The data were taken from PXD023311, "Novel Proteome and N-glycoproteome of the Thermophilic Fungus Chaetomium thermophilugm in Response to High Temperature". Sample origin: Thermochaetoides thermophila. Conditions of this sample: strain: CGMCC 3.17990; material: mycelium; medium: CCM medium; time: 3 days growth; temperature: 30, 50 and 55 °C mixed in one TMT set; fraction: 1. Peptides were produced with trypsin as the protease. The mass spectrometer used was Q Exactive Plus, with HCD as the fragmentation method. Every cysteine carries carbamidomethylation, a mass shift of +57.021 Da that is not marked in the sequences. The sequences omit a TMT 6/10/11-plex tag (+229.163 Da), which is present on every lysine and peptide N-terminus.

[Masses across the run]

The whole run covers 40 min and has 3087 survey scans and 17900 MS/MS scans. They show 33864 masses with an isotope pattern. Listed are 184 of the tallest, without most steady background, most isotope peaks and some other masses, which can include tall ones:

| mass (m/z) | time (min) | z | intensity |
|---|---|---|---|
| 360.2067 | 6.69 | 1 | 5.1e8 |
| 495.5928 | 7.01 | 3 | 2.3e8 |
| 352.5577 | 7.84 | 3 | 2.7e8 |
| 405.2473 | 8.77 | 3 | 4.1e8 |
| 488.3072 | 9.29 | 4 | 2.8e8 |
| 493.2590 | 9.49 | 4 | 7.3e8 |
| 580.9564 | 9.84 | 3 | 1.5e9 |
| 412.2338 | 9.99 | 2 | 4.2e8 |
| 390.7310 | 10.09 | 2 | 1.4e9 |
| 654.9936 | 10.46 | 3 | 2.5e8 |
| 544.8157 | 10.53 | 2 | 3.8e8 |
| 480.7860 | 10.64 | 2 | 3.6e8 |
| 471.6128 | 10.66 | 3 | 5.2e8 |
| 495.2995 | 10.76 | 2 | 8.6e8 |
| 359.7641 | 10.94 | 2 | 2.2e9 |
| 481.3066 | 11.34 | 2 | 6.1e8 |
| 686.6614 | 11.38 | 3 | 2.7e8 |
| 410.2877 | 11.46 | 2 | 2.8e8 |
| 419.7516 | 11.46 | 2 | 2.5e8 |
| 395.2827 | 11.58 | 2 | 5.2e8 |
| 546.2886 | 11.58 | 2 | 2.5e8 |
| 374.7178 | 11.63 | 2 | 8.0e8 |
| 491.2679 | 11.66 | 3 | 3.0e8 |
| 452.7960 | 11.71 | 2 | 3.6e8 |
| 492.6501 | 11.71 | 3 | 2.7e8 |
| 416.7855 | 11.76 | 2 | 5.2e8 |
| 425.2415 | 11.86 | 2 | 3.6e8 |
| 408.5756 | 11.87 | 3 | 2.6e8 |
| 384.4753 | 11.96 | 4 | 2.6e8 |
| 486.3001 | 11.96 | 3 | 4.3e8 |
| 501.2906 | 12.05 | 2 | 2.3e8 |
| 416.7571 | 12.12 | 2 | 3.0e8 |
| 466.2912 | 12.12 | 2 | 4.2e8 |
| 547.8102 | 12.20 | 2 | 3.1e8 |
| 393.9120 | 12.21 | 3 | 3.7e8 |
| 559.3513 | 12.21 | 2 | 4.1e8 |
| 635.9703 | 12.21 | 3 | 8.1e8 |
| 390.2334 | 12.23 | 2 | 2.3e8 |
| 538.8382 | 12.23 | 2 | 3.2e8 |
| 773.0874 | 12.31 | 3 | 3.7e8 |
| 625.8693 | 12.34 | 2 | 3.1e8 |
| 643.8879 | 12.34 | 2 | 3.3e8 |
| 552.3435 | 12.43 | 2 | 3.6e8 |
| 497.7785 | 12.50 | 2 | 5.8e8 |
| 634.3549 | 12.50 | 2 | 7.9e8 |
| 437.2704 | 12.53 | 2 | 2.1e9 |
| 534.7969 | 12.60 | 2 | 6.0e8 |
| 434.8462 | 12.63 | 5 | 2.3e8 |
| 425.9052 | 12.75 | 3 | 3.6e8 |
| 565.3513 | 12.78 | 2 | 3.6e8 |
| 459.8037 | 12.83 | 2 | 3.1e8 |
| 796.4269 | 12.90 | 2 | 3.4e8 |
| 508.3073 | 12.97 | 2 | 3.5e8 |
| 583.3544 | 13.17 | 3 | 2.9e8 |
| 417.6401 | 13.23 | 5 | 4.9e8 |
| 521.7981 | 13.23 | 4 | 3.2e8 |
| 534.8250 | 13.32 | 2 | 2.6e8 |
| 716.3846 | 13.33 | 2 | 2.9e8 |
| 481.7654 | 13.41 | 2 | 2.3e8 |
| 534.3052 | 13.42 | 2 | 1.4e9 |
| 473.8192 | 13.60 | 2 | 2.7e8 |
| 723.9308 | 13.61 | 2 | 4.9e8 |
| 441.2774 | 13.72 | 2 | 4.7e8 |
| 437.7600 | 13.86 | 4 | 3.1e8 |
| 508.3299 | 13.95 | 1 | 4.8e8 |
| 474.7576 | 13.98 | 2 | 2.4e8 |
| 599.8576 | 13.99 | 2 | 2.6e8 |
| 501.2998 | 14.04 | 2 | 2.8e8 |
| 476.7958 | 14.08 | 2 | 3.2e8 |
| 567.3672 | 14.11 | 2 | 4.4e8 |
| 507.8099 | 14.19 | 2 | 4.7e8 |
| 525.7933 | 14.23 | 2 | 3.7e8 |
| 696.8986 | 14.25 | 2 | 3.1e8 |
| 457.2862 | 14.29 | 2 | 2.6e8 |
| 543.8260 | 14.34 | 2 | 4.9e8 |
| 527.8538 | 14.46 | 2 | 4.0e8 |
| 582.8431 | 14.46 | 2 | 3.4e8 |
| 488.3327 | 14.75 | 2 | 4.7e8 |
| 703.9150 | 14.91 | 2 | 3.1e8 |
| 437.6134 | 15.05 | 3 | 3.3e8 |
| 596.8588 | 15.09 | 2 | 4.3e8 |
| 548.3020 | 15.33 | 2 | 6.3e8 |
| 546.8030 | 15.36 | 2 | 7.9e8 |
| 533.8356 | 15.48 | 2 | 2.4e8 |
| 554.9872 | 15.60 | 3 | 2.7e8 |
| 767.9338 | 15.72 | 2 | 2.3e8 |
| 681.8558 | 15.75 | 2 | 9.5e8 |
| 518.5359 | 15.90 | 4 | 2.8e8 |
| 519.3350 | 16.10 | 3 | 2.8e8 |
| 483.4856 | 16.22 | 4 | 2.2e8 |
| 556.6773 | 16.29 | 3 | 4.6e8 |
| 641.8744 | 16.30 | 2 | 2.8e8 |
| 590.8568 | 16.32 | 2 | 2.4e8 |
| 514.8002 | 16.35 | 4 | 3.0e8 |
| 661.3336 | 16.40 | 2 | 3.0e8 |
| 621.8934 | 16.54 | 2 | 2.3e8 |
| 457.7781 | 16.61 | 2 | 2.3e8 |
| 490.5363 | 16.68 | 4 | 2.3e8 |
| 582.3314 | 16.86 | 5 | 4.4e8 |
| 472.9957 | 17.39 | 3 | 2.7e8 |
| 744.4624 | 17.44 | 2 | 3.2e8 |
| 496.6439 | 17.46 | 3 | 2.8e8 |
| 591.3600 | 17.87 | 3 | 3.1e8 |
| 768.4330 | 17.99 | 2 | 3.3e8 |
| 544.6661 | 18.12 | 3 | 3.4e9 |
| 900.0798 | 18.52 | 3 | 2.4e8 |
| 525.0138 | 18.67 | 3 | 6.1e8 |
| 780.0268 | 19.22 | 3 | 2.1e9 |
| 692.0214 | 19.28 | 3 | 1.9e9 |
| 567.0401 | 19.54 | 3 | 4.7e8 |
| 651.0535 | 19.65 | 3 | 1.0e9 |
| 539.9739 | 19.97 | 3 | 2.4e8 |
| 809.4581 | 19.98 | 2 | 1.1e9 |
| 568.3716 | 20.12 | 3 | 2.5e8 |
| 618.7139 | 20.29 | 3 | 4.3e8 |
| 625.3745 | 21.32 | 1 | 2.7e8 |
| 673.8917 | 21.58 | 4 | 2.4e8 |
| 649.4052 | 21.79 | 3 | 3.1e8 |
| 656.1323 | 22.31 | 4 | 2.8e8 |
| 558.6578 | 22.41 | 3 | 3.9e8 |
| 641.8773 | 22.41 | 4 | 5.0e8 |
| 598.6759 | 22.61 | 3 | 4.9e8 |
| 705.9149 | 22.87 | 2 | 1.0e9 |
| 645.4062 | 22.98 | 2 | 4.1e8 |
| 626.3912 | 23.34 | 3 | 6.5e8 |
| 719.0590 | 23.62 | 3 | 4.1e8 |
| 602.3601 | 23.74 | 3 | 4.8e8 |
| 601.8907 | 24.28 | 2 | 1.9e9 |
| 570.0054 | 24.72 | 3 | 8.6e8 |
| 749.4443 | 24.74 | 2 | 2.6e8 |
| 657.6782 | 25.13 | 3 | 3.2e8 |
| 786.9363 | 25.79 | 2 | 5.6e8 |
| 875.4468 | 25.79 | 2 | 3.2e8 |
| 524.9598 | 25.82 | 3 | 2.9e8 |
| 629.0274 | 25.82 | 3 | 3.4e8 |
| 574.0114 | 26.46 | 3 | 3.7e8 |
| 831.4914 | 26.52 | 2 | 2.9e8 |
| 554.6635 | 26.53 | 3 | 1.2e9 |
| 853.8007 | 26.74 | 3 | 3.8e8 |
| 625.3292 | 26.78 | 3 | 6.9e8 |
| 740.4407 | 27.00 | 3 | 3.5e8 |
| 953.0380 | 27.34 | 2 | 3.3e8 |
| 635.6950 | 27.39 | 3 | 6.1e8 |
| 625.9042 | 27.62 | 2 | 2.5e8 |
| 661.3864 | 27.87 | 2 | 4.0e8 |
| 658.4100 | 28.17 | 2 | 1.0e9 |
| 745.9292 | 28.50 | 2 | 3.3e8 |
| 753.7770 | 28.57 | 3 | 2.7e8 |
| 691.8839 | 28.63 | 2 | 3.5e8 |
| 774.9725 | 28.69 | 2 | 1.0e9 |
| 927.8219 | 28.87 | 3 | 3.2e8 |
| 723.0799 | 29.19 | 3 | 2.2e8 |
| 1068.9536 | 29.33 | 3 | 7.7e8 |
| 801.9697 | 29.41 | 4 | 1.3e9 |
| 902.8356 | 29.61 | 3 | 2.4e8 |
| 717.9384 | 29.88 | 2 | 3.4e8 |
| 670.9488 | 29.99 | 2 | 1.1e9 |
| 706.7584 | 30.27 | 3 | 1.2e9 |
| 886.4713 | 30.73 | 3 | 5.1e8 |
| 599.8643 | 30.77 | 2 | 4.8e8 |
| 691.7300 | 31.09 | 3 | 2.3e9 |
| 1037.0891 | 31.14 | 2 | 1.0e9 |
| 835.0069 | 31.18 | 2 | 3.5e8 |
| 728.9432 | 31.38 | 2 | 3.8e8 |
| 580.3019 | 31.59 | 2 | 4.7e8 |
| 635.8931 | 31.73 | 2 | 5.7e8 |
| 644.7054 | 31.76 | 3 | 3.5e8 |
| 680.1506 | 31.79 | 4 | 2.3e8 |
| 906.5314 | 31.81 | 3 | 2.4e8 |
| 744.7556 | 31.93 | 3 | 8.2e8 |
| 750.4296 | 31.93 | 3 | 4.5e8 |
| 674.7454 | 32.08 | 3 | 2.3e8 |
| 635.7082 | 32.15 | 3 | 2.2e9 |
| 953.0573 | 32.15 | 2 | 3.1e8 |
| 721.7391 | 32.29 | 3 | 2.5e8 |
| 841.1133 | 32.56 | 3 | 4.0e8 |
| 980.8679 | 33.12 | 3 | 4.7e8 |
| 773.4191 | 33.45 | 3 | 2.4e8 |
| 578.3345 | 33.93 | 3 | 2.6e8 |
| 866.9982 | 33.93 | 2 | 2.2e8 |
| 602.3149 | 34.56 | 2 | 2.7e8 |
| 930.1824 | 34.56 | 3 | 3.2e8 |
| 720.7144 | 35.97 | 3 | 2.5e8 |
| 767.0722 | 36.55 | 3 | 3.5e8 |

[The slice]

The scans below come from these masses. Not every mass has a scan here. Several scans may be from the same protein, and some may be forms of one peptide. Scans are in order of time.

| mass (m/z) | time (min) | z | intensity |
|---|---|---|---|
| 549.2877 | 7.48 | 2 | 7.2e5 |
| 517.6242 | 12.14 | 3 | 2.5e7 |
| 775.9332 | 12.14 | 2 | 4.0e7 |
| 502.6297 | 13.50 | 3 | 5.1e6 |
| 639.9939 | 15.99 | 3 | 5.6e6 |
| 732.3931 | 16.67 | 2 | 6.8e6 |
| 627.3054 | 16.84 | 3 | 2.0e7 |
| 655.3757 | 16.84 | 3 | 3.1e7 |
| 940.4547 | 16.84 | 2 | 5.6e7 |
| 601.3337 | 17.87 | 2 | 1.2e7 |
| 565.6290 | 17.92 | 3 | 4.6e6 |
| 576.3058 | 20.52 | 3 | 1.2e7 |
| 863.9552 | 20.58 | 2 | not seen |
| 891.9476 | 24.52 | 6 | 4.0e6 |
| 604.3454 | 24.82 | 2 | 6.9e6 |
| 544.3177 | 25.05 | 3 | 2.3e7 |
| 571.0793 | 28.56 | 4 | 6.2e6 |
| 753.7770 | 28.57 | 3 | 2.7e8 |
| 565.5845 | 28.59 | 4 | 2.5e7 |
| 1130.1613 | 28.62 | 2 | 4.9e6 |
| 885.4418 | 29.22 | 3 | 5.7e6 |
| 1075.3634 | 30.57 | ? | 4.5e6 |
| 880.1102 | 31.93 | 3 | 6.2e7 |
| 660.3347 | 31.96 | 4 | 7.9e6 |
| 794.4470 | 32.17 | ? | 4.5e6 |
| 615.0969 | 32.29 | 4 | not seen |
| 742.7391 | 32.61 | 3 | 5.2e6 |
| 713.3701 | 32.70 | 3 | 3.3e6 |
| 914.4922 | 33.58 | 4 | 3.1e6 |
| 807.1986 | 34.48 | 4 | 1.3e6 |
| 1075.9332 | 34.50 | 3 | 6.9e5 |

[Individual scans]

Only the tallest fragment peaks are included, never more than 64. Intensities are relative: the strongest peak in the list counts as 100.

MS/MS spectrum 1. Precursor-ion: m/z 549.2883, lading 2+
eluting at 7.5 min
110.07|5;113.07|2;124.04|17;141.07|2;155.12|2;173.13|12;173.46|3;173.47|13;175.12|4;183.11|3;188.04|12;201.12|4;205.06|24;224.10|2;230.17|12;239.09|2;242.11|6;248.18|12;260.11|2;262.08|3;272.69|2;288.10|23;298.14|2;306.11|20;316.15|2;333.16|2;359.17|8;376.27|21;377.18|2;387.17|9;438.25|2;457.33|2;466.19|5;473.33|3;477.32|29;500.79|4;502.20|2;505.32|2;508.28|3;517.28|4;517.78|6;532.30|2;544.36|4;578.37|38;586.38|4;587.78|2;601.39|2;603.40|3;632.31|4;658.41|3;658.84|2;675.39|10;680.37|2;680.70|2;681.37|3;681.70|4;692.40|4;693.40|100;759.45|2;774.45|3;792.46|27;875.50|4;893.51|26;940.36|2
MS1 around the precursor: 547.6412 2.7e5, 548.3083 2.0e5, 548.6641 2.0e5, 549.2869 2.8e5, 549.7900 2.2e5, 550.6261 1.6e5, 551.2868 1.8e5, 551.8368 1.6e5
Ranking: unidentified

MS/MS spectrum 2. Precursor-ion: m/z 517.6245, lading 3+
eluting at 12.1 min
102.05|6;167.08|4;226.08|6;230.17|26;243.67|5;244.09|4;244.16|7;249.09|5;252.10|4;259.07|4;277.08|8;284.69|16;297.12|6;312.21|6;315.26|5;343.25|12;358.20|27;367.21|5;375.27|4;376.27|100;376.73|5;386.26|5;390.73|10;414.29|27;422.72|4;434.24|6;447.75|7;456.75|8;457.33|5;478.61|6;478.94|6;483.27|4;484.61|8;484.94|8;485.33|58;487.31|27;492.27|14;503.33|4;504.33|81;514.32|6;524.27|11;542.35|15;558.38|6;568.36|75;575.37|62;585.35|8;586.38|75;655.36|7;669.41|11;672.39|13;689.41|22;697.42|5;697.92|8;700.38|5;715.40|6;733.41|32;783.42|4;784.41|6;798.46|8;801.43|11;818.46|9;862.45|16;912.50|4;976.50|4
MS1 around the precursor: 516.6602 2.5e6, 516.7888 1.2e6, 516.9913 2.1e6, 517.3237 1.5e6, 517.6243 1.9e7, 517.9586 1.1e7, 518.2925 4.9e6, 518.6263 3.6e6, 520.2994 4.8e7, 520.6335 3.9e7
Ranking: {"IAATM[Oxidation]ENAQK": 0.99}
Source protein: Maltose/maltodextrin-binding periplasmic protein (malE, P0AEX9, Escherichia coli)
What each peak is: 102.05 is Imm-E | 226.08 is internal EN-18 | 230.17 is tag ion | 244.09 is internal EN | 244.16 is y2-17(2+) | 249.09 is internal TM[Oxidation] | 259.07 is internal M[Oxidation]E-18 | 277.08 is internal M[Oxidation]E | 315.26 is a1 | 343.25 is b1 | 376.27 is y1 | 414.29 is b2 | 457.33 is a3 | 485.33 is b3 | 487.31 is y2-17 | 504.33 is y2 | 558.38 is a4 | 568.36 is b4-18 | 575.37 is y3 | 586.38 is b4 | 669.41 is b5-64 | 672.39 is y4-17 | 689.41 is y4 | 715.40 is b5-18 | 733.41 is b5 | 798.46 is b6-64 | 801.43 is y5-17 | 818.46 is y5 | 862.45 is b6 | 912.50 is b7-64 | 976.50 is b7

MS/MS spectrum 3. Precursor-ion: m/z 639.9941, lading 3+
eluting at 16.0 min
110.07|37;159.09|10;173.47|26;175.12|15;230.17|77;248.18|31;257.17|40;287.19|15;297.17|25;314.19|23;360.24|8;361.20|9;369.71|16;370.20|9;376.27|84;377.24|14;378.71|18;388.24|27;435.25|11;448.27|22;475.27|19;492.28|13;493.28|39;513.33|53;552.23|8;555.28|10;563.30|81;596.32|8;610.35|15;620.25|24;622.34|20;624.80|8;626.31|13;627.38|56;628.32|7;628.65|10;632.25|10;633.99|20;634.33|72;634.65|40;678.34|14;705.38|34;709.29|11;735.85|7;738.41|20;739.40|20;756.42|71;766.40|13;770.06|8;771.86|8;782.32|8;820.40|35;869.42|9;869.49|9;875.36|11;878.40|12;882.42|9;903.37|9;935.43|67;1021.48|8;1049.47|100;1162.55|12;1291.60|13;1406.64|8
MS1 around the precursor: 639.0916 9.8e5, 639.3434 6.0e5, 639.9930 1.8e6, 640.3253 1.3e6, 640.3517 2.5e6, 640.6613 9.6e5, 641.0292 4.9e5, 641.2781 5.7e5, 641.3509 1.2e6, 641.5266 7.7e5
Ranking: {"FAN[Deamidated]AADDNIENHK": 0.99}
Source protein: Secreted protein (CTHT_0049140, G0SB73, Chaetomium thermophilum)
What each peak is: 110.07 is Imm-H | 230.17 is tag ion | 257.17 is y2(2+) | 314.19 is y3(2+) | 369.71 is y4-18(2+) | 370.20 is y4-17(2+) | 376.27 is y1 | 377.24 is b1 | 378.71 is y4(2+) | 435.25 is y5(2+) | 448.27 is b2 | 492.28 is y6(2+) | 513.33 is y2 | 563.30 is b3 | 610.35 is y3-17 | 627.38 is y3 | 633.99 is prec-18(3+) | 634.33 is b4 | 678.34 is y10(2+) | 705.38 is b5 | 735.85 is y11(2+) | 738.41 is y4-18 | 739.40 is y4-17 | 756.42 is y4 | 820.40 is b6 | 935.43 is b7 | 1049.47 is b8 | 1162.55 is b9 | 1291.60 is b10

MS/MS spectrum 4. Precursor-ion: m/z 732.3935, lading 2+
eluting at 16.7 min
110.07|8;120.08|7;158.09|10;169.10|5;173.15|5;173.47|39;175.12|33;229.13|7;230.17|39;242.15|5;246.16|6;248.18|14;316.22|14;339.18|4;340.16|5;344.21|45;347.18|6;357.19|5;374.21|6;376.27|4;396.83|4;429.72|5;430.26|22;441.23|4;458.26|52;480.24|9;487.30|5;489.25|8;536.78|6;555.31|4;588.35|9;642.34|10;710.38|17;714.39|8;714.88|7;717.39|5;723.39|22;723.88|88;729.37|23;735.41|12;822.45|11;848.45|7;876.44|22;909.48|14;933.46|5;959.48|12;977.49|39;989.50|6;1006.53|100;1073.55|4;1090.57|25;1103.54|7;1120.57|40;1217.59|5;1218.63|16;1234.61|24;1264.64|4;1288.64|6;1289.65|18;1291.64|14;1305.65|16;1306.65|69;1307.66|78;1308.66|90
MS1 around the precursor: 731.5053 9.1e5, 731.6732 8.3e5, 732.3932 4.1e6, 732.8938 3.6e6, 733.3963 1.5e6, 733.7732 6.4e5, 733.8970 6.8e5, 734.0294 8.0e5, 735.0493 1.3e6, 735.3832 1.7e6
Ranking: {"NNPSSFTLQAR": 0.99}
Source protein: Putative universal stress protein (CTHT_0026910, G0S6U5, Chaetomium thermophilum)
What each peak is: 120.08 is Imm-F | 158.09 is y1-17 | 175.12 is y1 | 229.13 is y2-17 | 230.17 is tag ion | 242.15 is internal LQ | 246.16 is y2 | 316.22 is a1 | 344.21 is b1 | 357.19 is y3-17 | 374.21 is y3 | 430.26 is a2 | 441.23 is b2-17 | 458.26 is b2 | 487.30 is y4 | 555.31 is b3 | 588.35 is y5 | 642.34 is b4 | 723.39 is prec-18(2+) | 723.88 is prec-17(2+) | 729.37 is b5 | 735.41 is y6 | 822.45 is y7 | 848.45 is a6 | 876.44 is b6 | 909.48 is y8 | 959.48 is b7-18 | 977.49 is b7 | 989.50 is y9-17 | 1006.53 is y9 | 1073.55 is b8-17 | 1090.57 is b8 | 1103.54 is y10-17 | 1120.57 is y10 | 1218.63 is b9

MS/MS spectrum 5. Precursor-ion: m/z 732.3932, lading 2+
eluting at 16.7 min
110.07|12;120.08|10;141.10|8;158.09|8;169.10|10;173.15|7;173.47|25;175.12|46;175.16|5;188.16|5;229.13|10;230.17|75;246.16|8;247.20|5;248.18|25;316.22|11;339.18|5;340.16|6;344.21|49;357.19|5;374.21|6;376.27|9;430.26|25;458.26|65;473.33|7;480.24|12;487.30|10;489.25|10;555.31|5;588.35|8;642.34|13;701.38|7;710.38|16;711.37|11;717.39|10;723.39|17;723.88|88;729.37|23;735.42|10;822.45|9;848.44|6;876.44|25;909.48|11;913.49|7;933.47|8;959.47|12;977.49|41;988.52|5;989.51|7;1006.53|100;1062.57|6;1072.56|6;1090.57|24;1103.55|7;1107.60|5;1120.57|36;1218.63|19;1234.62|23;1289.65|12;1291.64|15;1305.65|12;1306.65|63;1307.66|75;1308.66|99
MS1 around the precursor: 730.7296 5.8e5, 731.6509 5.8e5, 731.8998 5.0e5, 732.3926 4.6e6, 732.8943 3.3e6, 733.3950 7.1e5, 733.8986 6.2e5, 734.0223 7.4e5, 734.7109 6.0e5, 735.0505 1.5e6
Same precursor as scan 4 and at about the same time. The peaks in common include that scan's y3, y4, y5, y6, y7, y8, y9 and y10.
Ranking: {"NNPSSFTLQAR": 0.99}
Source protein: Putative universal stress protein (CTHT_0026910, G0S6U5, Chaetomium thermophilum)
What each peak is: 120.08 is Imm-F | 158.09 is y1-17 | 175.12 is y1 | 229.13 is y2-17 | 230.17 is tag ion | 246.16 is y2 | 316.22 is a1 | 344.21 is b1 | 357.19 is y3-17 | 374.21 is y3 | 430.26 is a2 | 458.26 is b2 | 487.30 is y4 | 555.31 is b3 | 588.35 is y5 | 642.34 is b4 | 701.38 is a5 | 723.39 is prec-18(2+) | 723.88 is prec-17(2+) | 729.37 is b5 | 735.42 is y6 | 822.45 is y7 | 848.44 is a6 | 876.44 is b6 | 909.48 is y8 | 959.47 is b7-18 | 977.49 is b7 | 988.52 is y9-18 | 989.51 is y9-17 | 1006.53 is y9 | 1062.57 is a8 | 1072.56 is b8-18 | 1090.57 is b8 | 1103.55 is y10-17 | 1120.57 is y10 | 1218.63 is b9

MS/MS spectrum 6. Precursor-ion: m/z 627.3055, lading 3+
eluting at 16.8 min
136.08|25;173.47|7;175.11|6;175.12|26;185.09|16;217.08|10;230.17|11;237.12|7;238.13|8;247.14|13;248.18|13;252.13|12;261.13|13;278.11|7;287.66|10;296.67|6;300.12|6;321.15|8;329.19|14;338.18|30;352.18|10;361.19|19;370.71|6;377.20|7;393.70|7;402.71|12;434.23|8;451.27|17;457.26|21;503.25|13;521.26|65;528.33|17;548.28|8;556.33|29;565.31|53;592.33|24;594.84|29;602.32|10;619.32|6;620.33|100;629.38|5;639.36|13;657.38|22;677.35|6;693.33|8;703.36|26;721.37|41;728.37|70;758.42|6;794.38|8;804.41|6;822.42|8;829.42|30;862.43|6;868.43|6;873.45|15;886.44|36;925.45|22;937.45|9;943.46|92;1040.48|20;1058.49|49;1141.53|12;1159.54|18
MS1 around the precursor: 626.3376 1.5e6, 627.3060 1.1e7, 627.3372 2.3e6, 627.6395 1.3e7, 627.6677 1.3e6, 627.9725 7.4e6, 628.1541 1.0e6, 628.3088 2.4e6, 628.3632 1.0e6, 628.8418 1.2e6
Ranking: {"M[Oxidation]GSVTTDGGTYNIYR": 0.99}
Source protein: Endo-1,4-beta-xylanase (CTHT_0042130, G0SAF9, Chaetomium thermophilum)
What each peak is: 136.08 is Imm-Y | 175.12 is y1 | 217.08 is internal TD | 230.17 is tag ion | 278.11 is internal YN | 321.15 is y2-17 | 338.18 is y2 | 377.20 is b1 | 434.23 is b2 | 451.27 is y3 | 457.26 is b3-64 | 503.25 is b3-18 | 521.26 is b3 | 548.28 is y4-17 | 556.33 is b4-64 | 565.31 is y4 | 592.33 is a4 | 602.32 is b4-18 | 620.33 is b4 | 657.38 is b5-64 | 703.36 is b5-18 | 721.37 is b5 | 728.37 is y5 | 758.42 is b6-64 | 804.41 is b6-18 | 822.42 is b6 | 829.42 is y6 | 868.43 is y7-18 | 873.45 is b7-64 | 886.44 is y7 | 925.45 is y8-18 | 937.45 is b7 | 943.46 is y8 | 1040.48 is y9-18 | 1058.49 is y9 | 1141.53 is y10-18 | 1159.54 is y10

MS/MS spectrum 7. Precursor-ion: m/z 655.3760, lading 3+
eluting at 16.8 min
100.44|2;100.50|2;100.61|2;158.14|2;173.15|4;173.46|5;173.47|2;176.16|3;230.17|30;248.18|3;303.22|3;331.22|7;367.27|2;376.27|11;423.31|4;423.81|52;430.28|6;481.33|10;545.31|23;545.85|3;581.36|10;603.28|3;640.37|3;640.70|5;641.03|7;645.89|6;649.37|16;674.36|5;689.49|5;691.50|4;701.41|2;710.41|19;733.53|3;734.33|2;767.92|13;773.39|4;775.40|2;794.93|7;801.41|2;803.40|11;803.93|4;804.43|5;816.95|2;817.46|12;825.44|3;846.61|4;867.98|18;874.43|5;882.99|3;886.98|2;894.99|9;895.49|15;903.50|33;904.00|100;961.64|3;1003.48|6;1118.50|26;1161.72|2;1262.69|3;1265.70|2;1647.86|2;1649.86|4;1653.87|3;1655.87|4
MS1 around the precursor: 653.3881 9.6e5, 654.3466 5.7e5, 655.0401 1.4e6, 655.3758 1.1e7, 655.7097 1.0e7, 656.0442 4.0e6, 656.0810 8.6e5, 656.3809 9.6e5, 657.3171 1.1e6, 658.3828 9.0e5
Ranking: {"TVDEEAEDLKK": 0.99}
Source protein: DNA mismatch repair protein HSM3 N-terminal domain-containing protein (CTHT_0032000, G0S4X4, Chaetomium thermophilum)
What each peak is: 230.17 is tag ion | 303.22 is a1 | 331.22 is b1 | 367.27 is y2(2+) | 376.27 is y1 | 423.81 is y3(2+) | 430.28 is b2 | 481.33 is y4(2+) | 545.31 is b3 | 545.85 is y5(2+) | 581.36 is y6(2+) | 645.89 is y7(2+) | 649.37 is prec-18(3+) | 674.36 is b4 | 710.41 is y8(2+) | 733.53 is y2 | 767.92 is y9(2+) | 775.40 is a5 | 794.93 is b10(2+) | 803.40 is b5 | 817.46 is y10(2+) | 846.61 is y3 | 874.43 is b6 | 961.64 is y4 | 1003.48 is b7 | 1118.50 is b8 | 1161.72 is y6

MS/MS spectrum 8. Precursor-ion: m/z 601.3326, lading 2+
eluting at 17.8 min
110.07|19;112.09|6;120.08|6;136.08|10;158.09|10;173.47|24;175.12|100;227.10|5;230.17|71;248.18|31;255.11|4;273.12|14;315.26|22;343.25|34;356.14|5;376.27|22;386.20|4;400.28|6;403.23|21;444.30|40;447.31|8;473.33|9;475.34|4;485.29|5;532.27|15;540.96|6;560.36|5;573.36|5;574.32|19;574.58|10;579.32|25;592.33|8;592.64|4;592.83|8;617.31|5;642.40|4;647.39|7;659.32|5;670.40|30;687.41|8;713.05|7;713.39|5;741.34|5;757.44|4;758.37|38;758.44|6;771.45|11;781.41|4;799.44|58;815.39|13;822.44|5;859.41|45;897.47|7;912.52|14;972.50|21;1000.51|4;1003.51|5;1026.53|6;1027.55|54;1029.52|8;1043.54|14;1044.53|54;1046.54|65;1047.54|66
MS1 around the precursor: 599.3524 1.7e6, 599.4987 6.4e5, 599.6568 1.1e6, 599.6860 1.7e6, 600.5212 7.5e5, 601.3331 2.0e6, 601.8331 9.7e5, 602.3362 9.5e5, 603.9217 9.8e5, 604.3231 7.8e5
Ranking: {"ITPEELDR": 0.99}
Source protein: Uncharacterized protein (CTHT_0012200, G0S135, Chaetomium thermophilum)
What each peak is: 112.09 is Imm-R-17 | 158.09 is y1-17 | 175.12 is y1 | 227.10 is internal PE | 230.17 is tag ion | 273.12 is y2-17 | 315.26 is a1 | 343.25 is b1 | 356.14 is internal PEE | 386.20 is y3-17 | 403.23 is y3 | 444.30 is b2 | 532.27 is y4 | 592.33 is prec-18(2+) | 592.83 is prec-18(2+) isotope | 642.40 is a4 | 670.40 is b4 | 741.34 is y6-17 | 758.37 is y6 | 771.45 is a5 | 799.44 is b5 | 859.41 is y7 | 912.52 is b6 | 1027.55 is b7

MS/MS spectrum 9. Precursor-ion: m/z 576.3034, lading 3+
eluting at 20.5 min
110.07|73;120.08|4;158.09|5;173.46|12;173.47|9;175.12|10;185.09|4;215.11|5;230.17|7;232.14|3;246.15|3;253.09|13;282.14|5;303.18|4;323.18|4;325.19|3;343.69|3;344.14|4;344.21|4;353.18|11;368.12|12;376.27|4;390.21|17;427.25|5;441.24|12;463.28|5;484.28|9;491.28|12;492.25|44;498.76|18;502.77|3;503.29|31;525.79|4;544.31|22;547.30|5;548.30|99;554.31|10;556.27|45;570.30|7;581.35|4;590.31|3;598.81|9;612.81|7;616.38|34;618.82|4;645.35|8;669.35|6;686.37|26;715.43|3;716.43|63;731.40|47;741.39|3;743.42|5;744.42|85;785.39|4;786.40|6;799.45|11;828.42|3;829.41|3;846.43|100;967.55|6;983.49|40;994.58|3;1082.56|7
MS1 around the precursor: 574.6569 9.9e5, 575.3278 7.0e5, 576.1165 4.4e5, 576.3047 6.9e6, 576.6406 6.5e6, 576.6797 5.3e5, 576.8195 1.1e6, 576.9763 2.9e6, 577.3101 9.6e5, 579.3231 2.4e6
Ranking: {"GGFGPVHDDILSAGR": 0.99}
Source protein: Threonine synthase (CTHT_0002020, G0RZ80, Chaetomium thermophilum)
What each peak is: 110.07 is Imm-H | 120.08 is Imm-F | 158.09 is y1-17 | 175.12 is y1 | 215.11 is y2-17 | 230.17 is tag ion | 232.14 is y2 | 253.09 is internal HD | 303.18 is y3 | 344.14 is internal DDI | 344.21 is b2 | 368.12 is internal HDD | 390.21 is y4 | 441.24 is b7(2+) | 463.28 is a3 | 491.28 is b3 | 492.25 is y9(2+) | 498.76 is b8(2+) | 503.29 is y5 | 548.30 is b4 | 556.27 is b9(2+) | 570.30 is prec-18(3+) | 590.31 is y11(2+) | 612.81 is b10(2+) | 616.38 is y6 | 618.82 is y12(2+) | 645.35 is b5 | 669.35 is b11(2+) | 716.43 is a6 | 731.40 is y7 | 744.42 is b6 | 828.42 is y8-18 | 829.41 is y8-17 | 846.43 is y8 | 983.49 is y9 | 1082.56 is y10

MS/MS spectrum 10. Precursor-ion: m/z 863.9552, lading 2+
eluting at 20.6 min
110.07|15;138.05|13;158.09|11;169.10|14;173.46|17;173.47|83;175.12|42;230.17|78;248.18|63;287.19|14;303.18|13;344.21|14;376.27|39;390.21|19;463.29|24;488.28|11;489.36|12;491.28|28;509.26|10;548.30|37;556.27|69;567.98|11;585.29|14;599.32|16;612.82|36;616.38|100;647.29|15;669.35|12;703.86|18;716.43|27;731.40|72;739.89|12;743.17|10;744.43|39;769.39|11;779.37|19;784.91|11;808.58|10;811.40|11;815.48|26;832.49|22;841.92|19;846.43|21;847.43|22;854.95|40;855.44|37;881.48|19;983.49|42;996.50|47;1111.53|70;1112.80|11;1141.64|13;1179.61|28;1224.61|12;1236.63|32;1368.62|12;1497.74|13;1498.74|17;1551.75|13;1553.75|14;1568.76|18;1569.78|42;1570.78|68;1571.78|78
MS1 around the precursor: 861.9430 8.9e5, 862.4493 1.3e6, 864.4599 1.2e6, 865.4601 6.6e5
Same neutral mass as scan 9, in a different charge state and at about the same time. Shared peaks include that scan's b11(2+), y1, y3, y4, y6, y7, y8 and y9.
Ranking: {"GGFGPVHDDILSAGR": 0.99}
Source protein: Threonine synthase (CTHT_0002020, G0RZ80, Chaetomium thermophilum)
What each peak is: 110.07 is Imm-H | 158.09 is y1-17 | 175.12 is y1 | 230.17 is tag ion | 287.19 is b1 | 303.18 is y3 | 344.21 is b2 | 390.21 is y4 | 463.29 is a3 | 491.28 is b3 | 548.30 is b4 | 556.27 is b9(2+) | 612.82 is b10(2+) | 616.38 is y6 | 669.35 is b11(2+) | 703.86 is b12-18(2+) | 716.43 is a6 | 731.40 is y7 | 744.43 is b6 | 846.43 is y8 | 847.43 is y8 isotope | 854.95 is prec-18(2+) | 855.44 is prec-17(2+) | 881.48 is b7 | 983.49 is y9 | 996.50 is b8 | 1111.53 is b9 | 1179.61 is y11 | 1224.61 is b10 | 1236.63 is y12

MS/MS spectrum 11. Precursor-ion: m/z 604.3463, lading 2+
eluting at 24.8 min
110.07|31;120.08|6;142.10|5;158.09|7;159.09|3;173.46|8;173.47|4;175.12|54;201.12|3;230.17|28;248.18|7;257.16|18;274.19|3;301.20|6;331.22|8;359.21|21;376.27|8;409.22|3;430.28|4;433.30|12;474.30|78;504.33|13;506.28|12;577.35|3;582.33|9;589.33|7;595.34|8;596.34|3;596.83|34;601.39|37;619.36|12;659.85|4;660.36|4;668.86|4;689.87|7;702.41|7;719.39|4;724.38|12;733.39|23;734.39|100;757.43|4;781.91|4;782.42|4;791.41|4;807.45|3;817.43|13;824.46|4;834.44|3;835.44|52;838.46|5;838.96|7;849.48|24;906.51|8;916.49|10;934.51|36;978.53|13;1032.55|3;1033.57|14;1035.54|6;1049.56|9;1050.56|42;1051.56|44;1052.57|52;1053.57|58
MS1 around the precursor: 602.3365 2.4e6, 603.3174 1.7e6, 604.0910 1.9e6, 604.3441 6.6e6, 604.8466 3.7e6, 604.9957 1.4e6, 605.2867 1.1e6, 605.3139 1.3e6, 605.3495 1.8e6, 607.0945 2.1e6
Ranking: {"EFLDTVVR": 0.99}
Source protein: Uncharacterized protein (CTHT_0012200, G0S135, Chaetomium thermophilum)
What each peak is: 120.08 is Imm-F | 158.09 is y1-17 | 175.12 is y1 | 201.12 is internal TV | 230.17 is tag ion | 257.16 is y2-17 | 274.19 is y2 | 331.22 is a1 | 359.21 is b1 | 474.30 is y4 | 506.28 is b2 | 589.33 is y5 | 595.34 is prec-18(2+) | 619.36 is b3 | 702.41 is y6 | 734.39 is b4 | 807.45 is a5 | 817.43 is b5-18 | 835.44 is b5 | 849.48 is y7 | 906.51 is a6 | 916.49 is b6-18 | 934.51 is b6 | 1033.57 is b7

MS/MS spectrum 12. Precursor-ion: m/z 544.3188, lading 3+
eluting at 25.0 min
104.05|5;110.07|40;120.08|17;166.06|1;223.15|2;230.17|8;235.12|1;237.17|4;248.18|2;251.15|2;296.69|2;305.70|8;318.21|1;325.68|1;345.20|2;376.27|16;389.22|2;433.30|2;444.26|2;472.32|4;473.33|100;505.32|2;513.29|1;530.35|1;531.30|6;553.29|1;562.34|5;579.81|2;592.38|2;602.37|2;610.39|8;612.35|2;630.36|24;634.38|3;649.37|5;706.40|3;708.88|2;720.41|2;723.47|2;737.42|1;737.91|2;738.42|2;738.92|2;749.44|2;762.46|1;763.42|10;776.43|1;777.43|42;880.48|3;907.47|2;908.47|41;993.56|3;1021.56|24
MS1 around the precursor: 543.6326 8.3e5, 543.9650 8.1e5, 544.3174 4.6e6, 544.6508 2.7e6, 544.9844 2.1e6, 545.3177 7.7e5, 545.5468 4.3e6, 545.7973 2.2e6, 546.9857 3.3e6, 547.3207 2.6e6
Ranking: {"DVSVFMLHPK": 0.99}
Source protein: Threonine synthase (CTHT_0002020, G0RZ80, Chaetomium thermophilum)
What each peak is: 104.05 is Imm-M | 110.07 is Imm-H | 120.08 is Imm-F | 223.15 is internal LH-28 | 230.17 is tag ion | 235.12 is internal HP | 237.17 is y2(2+) | 251.15 is internal LH | 305.70 is y3(2+) | 345.20 is b1 | 376.27 is y1 | 444.26 is b2 | 473.33 is y2 | 513.29 is b3-18 | 531.30 is b3 | 579.81 is b8(2+) | 592.38 is y3-18 | 602.37 is a4 | 610.39 is y3 | 612.35 is b4-18 | 630.36 is b4 | 723.47 is y4 | 749.44 is a5 | 777.43 is b5 | 880.48 is a6 | 908.47 is b6 | 993.56 is a7 | 1021.56 is b7

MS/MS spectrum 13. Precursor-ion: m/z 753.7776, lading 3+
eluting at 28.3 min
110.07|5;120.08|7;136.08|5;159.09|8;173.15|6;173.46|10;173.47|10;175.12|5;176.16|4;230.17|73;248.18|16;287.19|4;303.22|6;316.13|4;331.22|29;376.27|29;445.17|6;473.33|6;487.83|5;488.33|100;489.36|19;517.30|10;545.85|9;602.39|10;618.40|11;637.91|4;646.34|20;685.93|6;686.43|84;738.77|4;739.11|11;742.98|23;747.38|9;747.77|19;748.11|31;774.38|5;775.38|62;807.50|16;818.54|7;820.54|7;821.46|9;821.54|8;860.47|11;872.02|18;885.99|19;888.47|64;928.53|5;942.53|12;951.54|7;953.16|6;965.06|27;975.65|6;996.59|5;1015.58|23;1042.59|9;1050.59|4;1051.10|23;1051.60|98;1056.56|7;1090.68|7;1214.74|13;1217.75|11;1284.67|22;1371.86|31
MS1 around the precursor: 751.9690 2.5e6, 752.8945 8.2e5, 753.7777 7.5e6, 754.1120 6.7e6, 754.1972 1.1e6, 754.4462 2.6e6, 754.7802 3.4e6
Ranking: {"TWEEIPALDKELK": 0.99}
Source protein: Maltose/maltodextrin-binding periplasmic protein (malE, P0AEX9, Escherichia coli)
What each peak is: 159.09 is Imm-W | 230.17 is tag ion | 303.22 is a1 | 316.13 is internal WE | 331.22 is b1 | 376.27 is y1 | 445.17 is internal WEE | 488.33 is y4(2+) | 489.36 is y2 | 517.30 is b2 | 545.85 is y5(2+) | 602.39 is y6(2+) | 618.40 is y3 | 637.91 is y7(2+) | 646.34 is b3 | 686.43 is y8(2+) | 742.98 is y9(2+) | 747.38 is a4 | 747.77 is prec-18(3+) | 748.11 is prec-18(3+) isotope | 775.38 is b4 | 807.50 is y10(2+) | 821.46 is b10(2+) | 860.47 is a5 | 872.02 is y11(2+) | 885.99 is b11(2+) | 888.47 is b5 | 942.53 is b12(2+) | 965.06 is y12(2+) | 975.65 is y4 | 1056.56 is b7 | 1090.68 is y5 | 1284.67 is b9 | 1371.86 is y8

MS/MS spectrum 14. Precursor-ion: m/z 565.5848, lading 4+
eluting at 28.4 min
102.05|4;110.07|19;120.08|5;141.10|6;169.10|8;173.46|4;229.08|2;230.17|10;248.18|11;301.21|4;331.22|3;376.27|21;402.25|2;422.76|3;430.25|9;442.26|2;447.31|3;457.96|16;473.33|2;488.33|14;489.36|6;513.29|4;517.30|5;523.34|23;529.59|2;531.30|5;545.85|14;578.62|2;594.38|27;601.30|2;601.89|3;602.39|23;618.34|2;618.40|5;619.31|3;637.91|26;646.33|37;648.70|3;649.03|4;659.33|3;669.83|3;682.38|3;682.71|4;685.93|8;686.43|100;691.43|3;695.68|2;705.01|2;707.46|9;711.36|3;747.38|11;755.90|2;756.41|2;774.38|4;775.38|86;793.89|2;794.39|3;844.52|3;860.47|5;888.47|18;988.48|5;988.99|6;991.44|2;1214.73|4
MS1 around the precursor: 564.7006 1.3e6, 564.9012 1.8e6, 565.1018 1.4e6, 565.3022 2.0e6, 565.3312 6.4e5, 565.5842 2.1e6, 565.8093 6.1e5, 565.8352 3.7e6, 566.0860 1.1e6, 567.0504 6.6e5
The same neutral mass as scan 13, at another charge and at about the same time. Recurring here: scan 13's y1, y2, y3, y4(2+), y5(2+), y6(2+), y7(2+) and y8(2+).
Ranking: {"TWEEIPALDKELK": 0.99}
Source protein: Maltose/maltodextrin-binding periplasmic protein (malE, P0AEX9, Escherichia coli)
What each peak is: 102.05 is Imm-E | 141.10 is internal PA-28 | 169.10 is internal PA | 230.17 is tag ion | 331.22 is b1 | 376.27 is y1 | 457.96 is y8(3+) | 488.33 is y4(2+) | 489.36 is y2 | 517.30 is b2 | 545.85 is y5(2+) | 602.39 is y6(2+) | 618.34 is a3 | 618.40 is y3 | 637.91 is y7(2+) | 686.43 is y8(2+) | 747.38 is a4 | 775.38 is b4 | 860.47 is a5 | 888.47 is b5

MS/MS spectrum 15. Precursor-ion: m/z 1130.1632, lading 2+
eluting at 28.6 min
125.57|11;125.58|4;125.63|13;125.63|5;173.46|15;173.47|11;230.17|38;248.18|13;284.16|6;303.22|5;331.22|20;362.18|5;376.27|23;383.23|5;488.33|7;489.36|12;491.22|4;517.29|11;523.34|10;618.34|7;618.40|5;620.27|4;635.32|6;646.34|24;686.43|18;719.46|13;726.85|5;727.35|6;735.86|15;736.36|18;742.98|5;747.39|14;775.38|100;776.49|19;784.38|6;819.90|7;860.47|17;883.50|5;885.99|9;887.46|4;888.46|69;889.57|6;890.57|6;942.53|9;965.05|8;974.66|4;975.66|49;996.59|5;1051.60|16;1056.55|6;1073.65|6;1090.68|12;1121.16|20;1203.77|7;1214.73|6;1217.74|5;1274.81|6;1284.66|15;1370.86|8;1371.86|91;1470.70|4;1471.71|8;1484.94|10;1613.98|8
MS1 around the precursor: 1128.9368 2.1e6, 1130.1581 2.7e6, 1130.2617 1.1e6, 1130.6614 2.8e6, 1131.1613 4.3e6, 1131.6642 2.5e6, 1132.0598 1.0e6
The same neutral mass as scan 13, at another charge and at about the same time. Recurring here: scan 13's y2, y3, y4, y5, y8, y8(2+), y9(2+) and y12(2+).
Ranking: {"TWEEIPALDKELK": 0.99}
Source protein: Maltose/maltodextrin-binding periplasmic protein (malE, P0AEX9, Escherichia coli)
What each peak is: 230.17 is tag ion | 303.22 is a1 | 331.22 is b1 | 376.27 is y1 | 489.36 is y2 | 517.29 is b2 | 618.34 is a3 | 618.40 is y3 | 646.34 is b3 | 686.43 is y8(2+) | 742.98 is y9(2+) | 747.39 is a4 | 775.38 is b4 | 860.47 is a5 | 883.50 is internal PALDKE | 885.99 is b11(2+) | 888.46 is b5 | 942.53 is b12(2+) | 965.05 is y12(2+) | 975.66 is y4 | 1056.55 is b7 | 1073.65 is y5-17 | 1090.68 is y5 | 1121.16 is prec-18(2+) | 1203.77 is y6 | 1274.81 is y7 | 1284.66 is b9 | 1371.86 is y8 | 1484.94 is y9 | 1613.98 is y10

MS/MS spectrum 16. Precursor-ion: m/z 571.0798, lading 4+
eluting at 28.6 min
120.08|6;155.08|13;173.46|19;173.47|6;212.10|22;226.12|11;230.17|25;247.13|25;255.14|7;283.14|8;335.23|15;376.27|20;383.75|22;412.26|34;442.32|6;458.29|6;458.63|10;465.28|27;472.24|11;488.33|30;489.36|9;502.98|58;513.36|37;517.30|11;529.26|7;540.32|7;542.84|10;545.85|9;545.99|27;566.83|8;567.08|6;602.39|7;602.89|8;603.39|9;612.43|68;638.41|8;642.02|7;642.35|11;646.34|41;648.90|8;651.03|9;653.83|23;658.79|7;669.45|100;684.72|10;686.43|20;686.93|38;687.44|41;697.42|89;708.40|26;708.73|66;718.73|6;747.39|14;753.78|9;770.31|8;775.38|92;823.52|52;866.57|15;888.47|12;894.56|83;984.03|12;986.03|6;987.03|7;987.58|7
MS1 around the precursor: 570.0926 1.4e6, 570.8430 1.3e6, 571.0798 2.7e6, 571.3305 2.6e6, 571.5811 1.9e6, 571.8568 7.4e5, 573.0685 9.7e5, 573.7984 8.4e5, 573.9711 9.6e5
Ranking: unassigned

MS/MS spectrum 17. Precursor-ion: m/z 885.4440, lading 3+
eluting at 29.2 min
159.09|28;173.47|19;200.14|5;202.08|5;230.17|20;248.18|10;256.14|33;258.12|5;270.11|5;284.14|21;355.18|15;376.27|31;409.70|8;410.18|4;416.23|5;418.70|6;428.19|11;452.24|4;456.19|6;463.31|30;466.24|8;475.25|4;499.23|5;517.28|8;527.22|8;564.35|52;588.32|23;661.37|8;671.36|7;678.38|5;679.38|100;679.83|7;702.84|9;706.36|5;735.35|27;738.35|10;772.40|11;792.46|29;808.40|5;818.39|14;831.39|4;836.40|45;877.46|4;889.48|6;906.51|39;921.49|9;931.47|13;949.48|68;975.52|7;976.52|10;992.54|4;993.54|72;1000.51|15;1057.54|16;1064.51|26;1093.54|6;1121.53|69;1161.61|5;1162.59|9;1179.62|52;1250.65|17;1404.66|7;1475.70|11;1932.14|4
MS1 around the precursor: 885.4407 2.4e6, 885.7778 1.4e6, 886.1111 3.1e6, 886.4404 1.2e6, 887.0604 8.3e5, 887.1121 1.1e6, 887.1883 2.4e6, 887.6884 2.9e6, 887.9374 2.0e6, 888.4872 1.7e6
Ranking: {"GETAM[Oxidation]TIN[Deamidated]GPWAWSNIDTSK": 0.99}
Source protein: Maltose/maltodextrin-binding periplasmic protein (malE, P0AEX9, Escherichia coli)
What each peak is: 159.09 is Imm-W | 202.08 is internal SN | 230.17 is tag ion | 256.14 is internal PW-28 | 258.12 is internal WA | 270.11 is internal N[Deamidated]GP | 284.14 is internal PW | 355.18 is internal PWA | 376.27 is y1 | 416.23 is b2 | 456.19 is internal N[Deamidated]GPW | 463.31 is y2 | 517.28 is b3 | 564.35 is y3 | 588.32 is b4 | 661.37 is y4-18 | 671.36 is b5-64 | 679.38 is y4 | 735.35 is b5 | 772.40 is b6-64 | 792.46 is y5 | 808.40 is a6 | 818.39 is b6-18 | 836.40 is b6 | 889.48 is y6-17 | 906.51 is y6 | 921.49 is a7 | 931.47 is b7-18 | 949.48 is b7 | 975.52 is y7-18 | 976.52 is y7-17 | 993.54 is y7 | 1000.51 is b8-64 | 1057.54 is b9-64 | 1064.51 is b8 | 1093.54 is a9 | 1121.53 is b9 | 1161.61 is y8-18 | 1162.59 is y8-17 | 1179.62 is y8 | 1250.65 is y9 | 1404.66 is b11 | 1475.70 is b12

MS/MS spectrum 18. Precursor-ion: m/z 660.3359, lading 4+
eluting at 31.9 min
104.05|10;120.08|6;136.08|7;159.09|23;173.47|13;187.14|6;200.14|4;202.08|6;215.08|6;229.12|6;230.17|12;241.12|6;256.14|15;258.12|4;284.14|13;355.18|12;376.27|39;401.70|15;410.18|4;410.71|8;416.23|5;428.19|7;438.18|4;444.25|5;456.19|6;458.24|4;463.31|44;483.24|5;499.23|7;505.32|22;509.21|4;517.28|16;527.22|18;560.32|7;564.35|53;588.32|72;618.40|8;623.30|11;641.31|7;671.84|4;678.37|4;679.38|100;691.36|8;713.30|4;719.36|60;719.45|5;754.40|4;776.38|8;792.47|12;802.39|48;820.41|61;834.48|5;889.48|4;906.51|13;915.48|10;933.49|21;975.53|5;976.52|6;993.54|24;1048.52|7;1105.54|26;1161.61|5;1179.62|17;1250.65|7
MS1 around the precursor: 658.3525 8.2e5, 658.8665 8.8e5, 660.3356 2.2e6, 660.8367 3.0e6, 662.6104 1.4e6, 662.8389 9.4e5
Relative to scan 17, this peptide measures about 16.00 Da lighter. The peaks in common include scan 17's y1, y2, y3, y4, y6, y7, y8 and y9. Shifted by that mass: scan 17's b5 to 719.36, b6 to 820.41, b7 to 933.49, b8 to 1048.52, b9 to 1105.54.
Ranking: {"GETAMTIN[Deamidated]GPWAWSNIDTSK": 0.99}
Source protein: Maltose/maltodextrin-binding periplasmic protein (malE, P0AEX9, Escherichia coli)
What each peak is: 104.05 is Imm-M | 159.09 is Imm-W | 202.08 is internal SN | 229.12 is internal IN[Deamidated] | 230.17 is tag ion | 256.14 is internal PW-28 | 258.12 is internal WA | 284.14 is internal PW | 355.18 is internal PWA | 376.27 is y1 | 416.23 is b2 | 456.19 is internal N[Deamidated]GPW | 463.31 is y2 | 517.28 is b3 | 560.32 is a4 | 564.35 is y3 | 588.32 is b4 | 679.38 is y4 | 691.36 is a5 | 719.36 is b5 | 802.39 is b6-18 | 820.41 is b6 | 889.48 is y6-17 | 906.51 is y6 | 915.48 is b7-18 | 933.49 is b7 | 975.53 is y7-18 | 976.52 is y7-17 | 993.54 is y7 | 1048.52 is b8 | 1105.54 is b9 | 1161.61 is y8-18 | 1179.62 is y8 | 1250.65 is y9

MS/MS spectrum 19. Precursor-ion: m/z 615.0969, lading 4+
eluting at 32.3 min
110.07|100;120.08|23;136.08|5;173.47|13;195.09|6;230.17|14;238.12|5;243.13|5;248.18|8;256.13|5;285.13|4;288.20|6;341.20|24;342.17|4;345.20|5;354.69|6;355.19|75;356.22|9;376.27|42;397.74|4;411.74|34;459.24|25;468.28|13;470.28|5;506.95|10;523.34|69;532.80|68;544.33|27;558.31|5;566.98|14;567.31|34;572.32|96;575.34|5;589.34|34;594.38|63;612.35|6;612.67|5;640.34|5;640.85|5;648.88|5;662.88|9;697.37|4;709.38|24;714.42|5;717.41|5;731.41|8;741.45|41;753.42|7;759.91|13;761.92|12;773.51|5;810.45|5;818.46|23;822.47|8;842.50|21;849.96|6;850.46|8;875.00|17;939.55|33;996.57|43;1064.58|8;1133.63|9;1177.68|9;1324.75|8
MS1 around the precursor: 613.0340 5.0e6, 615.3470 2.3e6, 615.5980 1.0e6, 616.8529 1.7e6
Ranking: {"DNIHLLELFHGPTFAFK": 0.99}
Source protein: Threonine synthase (CTHT_0002020, G0RZ80, Chaetomium thermophilum)
What each peak is: 110.07 is Imm-H | 120.08 is Imm-F | 195.09 is internal HG | 230.17 is tag ion | 238.12 is internal GPT-18 | 243.13 is internal LE | 256.13 is internal GPT | 285.13 is internal FH | 345.20 is b1 | 355.19 is b4(2+) | 356.22 is internal LLE | 376.27 is y1 | 411.74 is b5(2+) | 459.24 is b2 | 468.28 is b6(2+) | 470.28 is y6(2+) | 506.95 is b11(3+) | 523.34 is y2 | 532.80 is b7(2+) | 544.33 is a3 | 558.31 is y8-18(2+) | 567.31 is y8(2+) | 572.32 is b3 | 589.34 is b8(2+) | 594.38 is y3 | 640.85 is y9(2+) | 662.88 is b9(2+) | 709.38 is b4 | 731.41 is b10(2+) | 741.45 is y4 | 759.91 is b11(2+) | 761.92 is y11(2+) | 818.46 is y12(2+) | 822.47 is b5 | 842.50 is y5 | 849.96 is b13-18(2+) | 850.46 is b13-18(2+) isotope | 875.00 is y13(2+) | 939.55 is y6 | 996.57 is y7 | 1064.58 is b7 | 1133.63 is y8 | 1177.68 is b8 | 1324.75 is b9

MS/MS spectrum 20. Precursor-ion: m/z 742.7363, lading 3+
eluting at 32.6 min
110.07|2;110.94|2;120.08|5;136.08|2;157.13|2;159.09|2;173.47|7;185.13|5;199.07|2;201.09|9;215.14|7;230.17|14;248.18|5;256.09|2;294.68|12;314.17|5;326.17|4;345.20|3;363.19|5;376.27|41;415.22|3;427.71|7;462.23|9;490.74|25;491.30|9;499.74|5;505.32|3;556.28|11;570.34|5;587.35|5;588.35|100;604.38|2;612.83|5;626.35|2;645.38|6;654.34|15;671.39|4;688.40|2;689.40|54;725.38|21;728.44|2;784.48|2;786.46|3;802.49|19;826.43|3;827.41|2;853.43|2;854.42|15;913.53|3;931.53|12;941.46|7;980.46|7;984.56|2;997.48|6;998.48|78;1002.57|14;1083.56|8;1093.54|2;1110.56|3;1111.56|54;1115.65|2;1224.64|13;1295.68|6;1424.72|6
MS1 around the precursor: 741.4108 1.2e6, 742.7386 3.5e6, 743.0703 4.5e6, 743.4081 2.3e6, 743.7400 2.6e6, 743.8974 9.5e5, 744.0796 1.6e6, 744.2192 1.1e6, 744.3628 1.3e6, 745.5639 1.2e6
Ranking: {"FGGYAQ[Deamidated]SGLLAEITPDK": 0.99}
Source protein: Maltose/maltodextrin-binding periplasmic protein (malE, P0AEX9, Escherichia coli)
What each peak is: 120.08 is Imm-F | 136.08 is Imm-Y | 157.13 is internal LA-28 | 185.13 is internal LA | 201.09 is internal AQ[Deamidated] | 215.14 is internal IT | 230.17 is tag ion | 294.68 is y3(2+) | 314.17 is internal LAE | 345.20 is y4(2+) | 376.27 is y1 | 415.22 is internal AEIT | 491.30 is y2 | 570.34 is y3-18 | 588.35 is y3 | 626.35 is a4 | 654.34 is b4 | 671.39 is y4-18 | 689.40 is y4 | 725.38 is b5 | 784.48 is y5-18 | 802.49 is y5 | 826.43 is a6 | 854.42 is b6 | 931.53 is y6 | 941.46 is b7 | 980.46 is b8-18 | 984.56 is y7-18 | 998.48 is b8 | 1002.57 is y7 | 1083.56 is a9 | 1093.54 is b9-18 | 1111.56 is b9 | 1115.65 is y8 | 1224.64 is b10 | 1295.68 is b11 | 1424.72 is b12

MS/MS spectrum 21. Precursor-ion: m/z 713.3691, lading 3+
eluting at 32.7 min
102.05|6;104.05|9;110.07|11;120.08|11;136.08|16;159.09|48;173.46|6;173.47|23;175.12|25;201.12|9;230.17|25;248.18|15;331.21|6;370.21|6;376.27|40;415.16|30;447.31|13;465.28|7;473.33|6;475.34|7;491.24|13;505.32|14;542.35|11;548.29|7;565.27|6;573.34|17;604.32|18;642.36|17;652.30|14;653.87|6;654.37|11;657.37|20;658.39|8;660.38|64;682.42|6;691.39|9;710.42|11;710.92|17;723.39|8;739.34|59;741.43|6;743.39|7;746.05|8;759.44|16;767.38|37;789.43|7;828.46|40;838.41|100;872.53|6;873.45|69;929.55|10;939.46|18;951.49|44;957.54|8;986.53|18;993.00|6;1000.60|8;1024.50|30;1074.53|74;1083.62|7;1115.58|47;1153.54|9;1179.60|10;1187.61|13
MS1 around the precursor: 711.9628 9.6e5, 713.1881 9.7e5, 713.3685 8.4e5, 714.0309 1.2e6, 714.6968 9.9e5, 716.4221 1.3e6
Ranking: {"ETLSPAMDILVSSNFER": 0.99}
Source protein: Threonine synthase (CTHT_0002020, G0RZ80, Chaetomium thermophilum)
What each peak is: 102.05 is Imm-E | 104.05 is Imm-M | 120.08 is Imm-F | 175.12 is y1 | 201.12 is internal LS | 230.17 is tag ion | 415.16 is internal PAMD | 565.27 is y4 | 573.34 is b3 | 642.36 is b4-18 | 652.30 is y5 | 660.38 is b4 | 739.34 is y6 | 828.46 is b6 | 838.41 is y7 | 951.49 is y8 | 1074.53 is b8 | 1179.60 is y10 | 1187.61 is b9

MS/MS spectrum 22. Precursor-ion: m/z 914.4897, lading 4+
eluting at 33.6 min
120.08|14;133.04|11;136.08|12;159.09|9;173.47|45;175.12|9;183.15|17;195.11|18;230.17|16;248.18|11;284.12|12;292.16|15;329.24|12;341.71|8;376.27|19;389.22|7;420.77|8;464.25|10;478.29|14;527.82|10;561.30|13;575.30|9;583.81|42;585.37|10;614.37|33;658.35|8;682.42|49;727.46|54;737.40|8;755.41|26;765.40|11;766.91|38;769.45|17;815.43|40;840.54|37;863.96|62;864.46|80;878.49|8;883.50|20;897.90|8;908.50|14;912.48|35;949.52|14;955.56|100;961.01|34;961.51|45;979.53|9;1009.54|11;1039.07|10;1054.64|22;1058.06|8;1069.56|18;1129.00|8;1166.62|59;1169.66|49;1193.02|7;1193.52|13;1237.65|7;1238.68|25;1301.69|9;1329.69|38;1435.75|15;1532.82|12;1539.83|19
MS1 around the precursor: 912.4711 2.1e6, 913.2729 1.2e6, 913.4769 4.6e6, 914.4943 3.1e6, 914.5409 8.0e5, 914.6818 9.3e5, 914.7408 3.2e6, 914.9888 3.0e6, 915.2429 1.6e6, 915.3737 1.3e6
Ranking: {"VLGDLLDVDCPLPPPPPPPPTAPGENSPPIISR selected as M+1": 0.99}
Source protein: DNA mismatch repair protein HSM3 N-terminal domain-containing protein (CTHT_0032000, G0S4X4, Chaetomium thermophilum)
What each peak is: 133.04 is Imm-C(cam) | 175.12 is y1 | 195.11 is internal PP | 230.17 is tag ion | 284.12 is internal PGE | 292.16 is internal PPP | 329.24 is b1 | 341.71 is y6(2+) | 389.22 is internal PPPP | 464.25 is internal PPPTA | 561.30 is internal PPPPTA | 575.30 is y11-17(2+) | 583.81 is y11(2+) | 585.37 is y5 | 614.37 is b4 | 682.42 is y6 | 727.46 is b5 | 766.91 is y15(2+) | 769.45 is y7 | 815.43 is y16(2+) | 840.54 is b6 | 863.96 is y17(2+) | 864.46 is y17(2+) isotope | 883.50 is y8 | 912.48 is y18(2+) | 955.56 is b7 | 961.01 is y19(2+) | 961.51 is y19(2+) isotope | 1009.54 is y20(2+) | 1054.64 is b8 | 1058.06 is y21(2+) | 1069.56 is y10 | 1166.62 is y11 | 1169.66 is b9 | 1237.65 is y12 | 1301.69 is a10 | 1329.69 is b10 | 1435.75 is y14 | 1539.83 is b12

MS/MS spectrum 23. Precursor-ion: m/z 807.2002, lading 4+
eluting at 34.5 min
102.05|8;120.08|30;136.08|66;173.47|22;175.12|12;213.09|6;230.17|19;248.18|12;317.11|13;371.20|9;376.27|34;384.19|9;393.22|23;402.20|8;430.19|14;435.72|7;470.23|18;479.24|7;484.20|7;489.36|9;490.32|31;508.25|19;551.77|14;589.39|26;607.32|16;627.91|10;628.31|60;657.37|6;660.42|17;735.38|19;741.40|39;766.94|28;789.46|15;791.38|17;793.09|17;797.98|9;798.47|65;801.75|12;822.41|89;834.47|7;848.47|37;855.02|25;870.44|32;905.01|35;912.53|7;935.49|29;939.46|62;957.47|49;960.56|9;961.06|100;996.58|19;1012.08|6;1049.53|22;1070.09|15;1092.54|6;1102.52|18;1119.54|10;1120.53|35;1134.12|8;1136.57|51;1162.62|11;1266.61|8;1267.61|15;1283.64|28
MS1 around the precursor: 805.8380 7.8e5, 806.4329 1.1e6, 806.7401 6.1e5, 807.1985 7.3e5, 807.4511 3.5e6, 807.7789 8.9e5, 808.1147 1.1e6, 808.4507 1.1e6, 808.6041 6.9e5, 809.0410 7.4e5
Ranking: {"ELAKEFLENYLLTDEGLEAVNK": 0.99}
Source protein: Maltose/maltodextrin-binding periplasmic protein (malE, P0AEX9, Escherichia coli)
What each peak is: 102.05 is Imm-E | 120.08 is Imm-F | 136.08 is Imm-Y | 230.17 is tag ion | 376.27 is y1 | 490.32 is y2 | 589.39 is y3 | 660.42 is y4 | 766.94 is b9(2+) | 789.46 is y5 | 848.47 is b10(2+) | 905.01 is b11(2+) | 1012.08 is b13(2+) | 1134.12 is b15(2+) | 1162.62 is b16(2+)

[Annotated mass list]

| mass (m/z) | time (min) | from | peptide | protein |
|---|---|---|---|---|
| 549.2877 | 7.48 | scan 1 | unlabelled | - |
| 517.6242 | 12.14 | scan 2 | IAATM[Oxidation]ENAQK | malE |
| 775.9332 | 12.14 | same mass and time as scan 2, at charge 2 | IAATM[Oxidation]ENAQK | malE |
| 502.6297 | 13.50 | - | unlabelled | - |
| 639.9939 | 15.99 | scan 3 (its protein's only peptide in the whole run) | FAN[Deamidated]AADDNIENHK | Secreted protein (G0SB73) (rests on one peptide) |
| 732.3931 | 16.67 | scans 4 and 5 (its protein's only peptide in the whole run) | NNPSSFTLQAR | Putative universal stress protein (G0S6U5) (rests on one peptide) |
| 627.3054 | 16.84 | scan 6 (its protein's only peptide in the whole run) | M[Oxidation]GSVTTDGGTYNIYR | Endo-1,4-beta-xylanase (G0SAF9) (rests on one peptide) |
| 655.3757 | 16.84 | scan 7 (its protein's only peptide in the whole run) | TVDEEAEDLKK | DNA mismatch repair protein HSM3 N-terminal domain-containing protein (G0S4X4) (rests on one peptide) |
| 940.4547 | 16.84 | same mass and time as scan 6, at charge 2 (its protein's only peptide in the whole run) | M[Oxidation]GSVTTDGGTYNIYR | Endo-1,4-beta-xylanase (G0SAF9) (rests on one peptide) |
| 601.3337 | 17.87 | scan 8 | ITPEELDR | Uncharacterized protein (G0S135) |
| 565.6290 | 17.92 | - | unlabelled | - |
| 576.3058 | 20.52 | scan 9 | GGFGPVHDDILSAGR | Threonine synthase (G0RZ80) |
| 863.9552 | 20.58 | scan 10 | GGFGPVHDDILSAGR | Threonine synthase (G0RZ80) |
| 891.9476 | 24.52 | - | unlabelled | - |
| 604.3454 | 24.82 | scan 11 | EFLDTVVR | Uncharacterized protein (G0S135) |
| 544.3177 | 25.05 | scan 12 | DVSVFMLHPK | Threonine synthase (G0RZ80) |
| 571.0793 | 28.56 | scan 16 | unlabelled | - |
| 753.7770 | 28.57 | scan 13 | TWEEIPALDKELK | malE |
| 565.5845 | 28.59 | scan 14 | TWEEIPALDKELK | malE |
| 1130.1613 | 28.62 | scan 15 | TWEEIPALDKELK | malE |
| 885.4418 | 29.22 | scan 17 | GETAM[Oxidation]TIN[Deamidated]GPWAWSNIDTSK | malE |
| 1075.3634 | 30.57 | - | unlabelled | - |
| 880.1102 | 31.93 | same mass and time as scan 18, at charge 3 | GETAMTIN[Deamidated]GPWAWSNIDTSK | malE |
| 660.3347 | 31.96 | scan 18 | GETAMTIN[Deamidated]GPWAWSNIDTSK | malE |
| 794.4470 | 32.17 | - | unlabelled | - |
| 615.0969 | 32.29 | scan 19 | DNIHLLELFHGPTFAFK | Threonine synthase (G0RZ80) |
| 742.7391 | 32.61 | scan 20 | FGGYAQ[Deamidated]SGLLAEITPDK | malE |
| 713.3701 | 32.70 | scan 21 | ETLSPAMDILVSSNFER | Threonine synthase (G0RZ80) |
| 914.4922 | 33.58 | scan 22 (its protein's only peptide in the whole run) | VLGDLLDVDCPLPPPPPPPPTAPGENSPPIISR selected as M+1 | DNA mismatch repair protein HSM3 N-terminal domain-containing protein (G0S4X4) (rests on one peptide) |
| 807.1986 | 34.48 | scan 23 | ELAKEFLENYLLTDEGLEAVNK | malE |
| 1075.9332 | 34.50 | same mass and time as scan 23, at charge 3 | ELAKEFLENYLLTDEGLEAVNK | malE |

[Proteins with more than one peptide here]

- Scans 2, 13, 14, 15, 17, 18, 20 and 23: 5 peptides of Maltose/maltodextrin-binding periplasmic protein (malE, P0AEX9, Escherichia coli). These scans cover residues 93-109, 154-166, 246-265, 300-321 and 343-352 of its 396 residues.
- Scans 7 and 22: 2 peptides of DNA mismatch repair protein HSM3 N-terminal domain-containing protein (CTHT_0032000, G0S4X4, Chaetomium thermophilum). These scans cover residues 155-187 and 357-367 of its 383 residues.
- Scans 8 and 11: 2 peptides of Uncharacterized protein (CTHT_0012200, G0S135, Chaetomium thermophilum). These scans cover residues 841-848 and 909-916 of its 933 residues.
- Scans 9, 10, 12, 19 and 21: 4 peptides of Threonine synthase (CTHT_0002020, G0RZ80, Chaetomium thermophilum). These scans cover residues 115-131, 184-193, 345-361 and 400-414 of its 541 residues.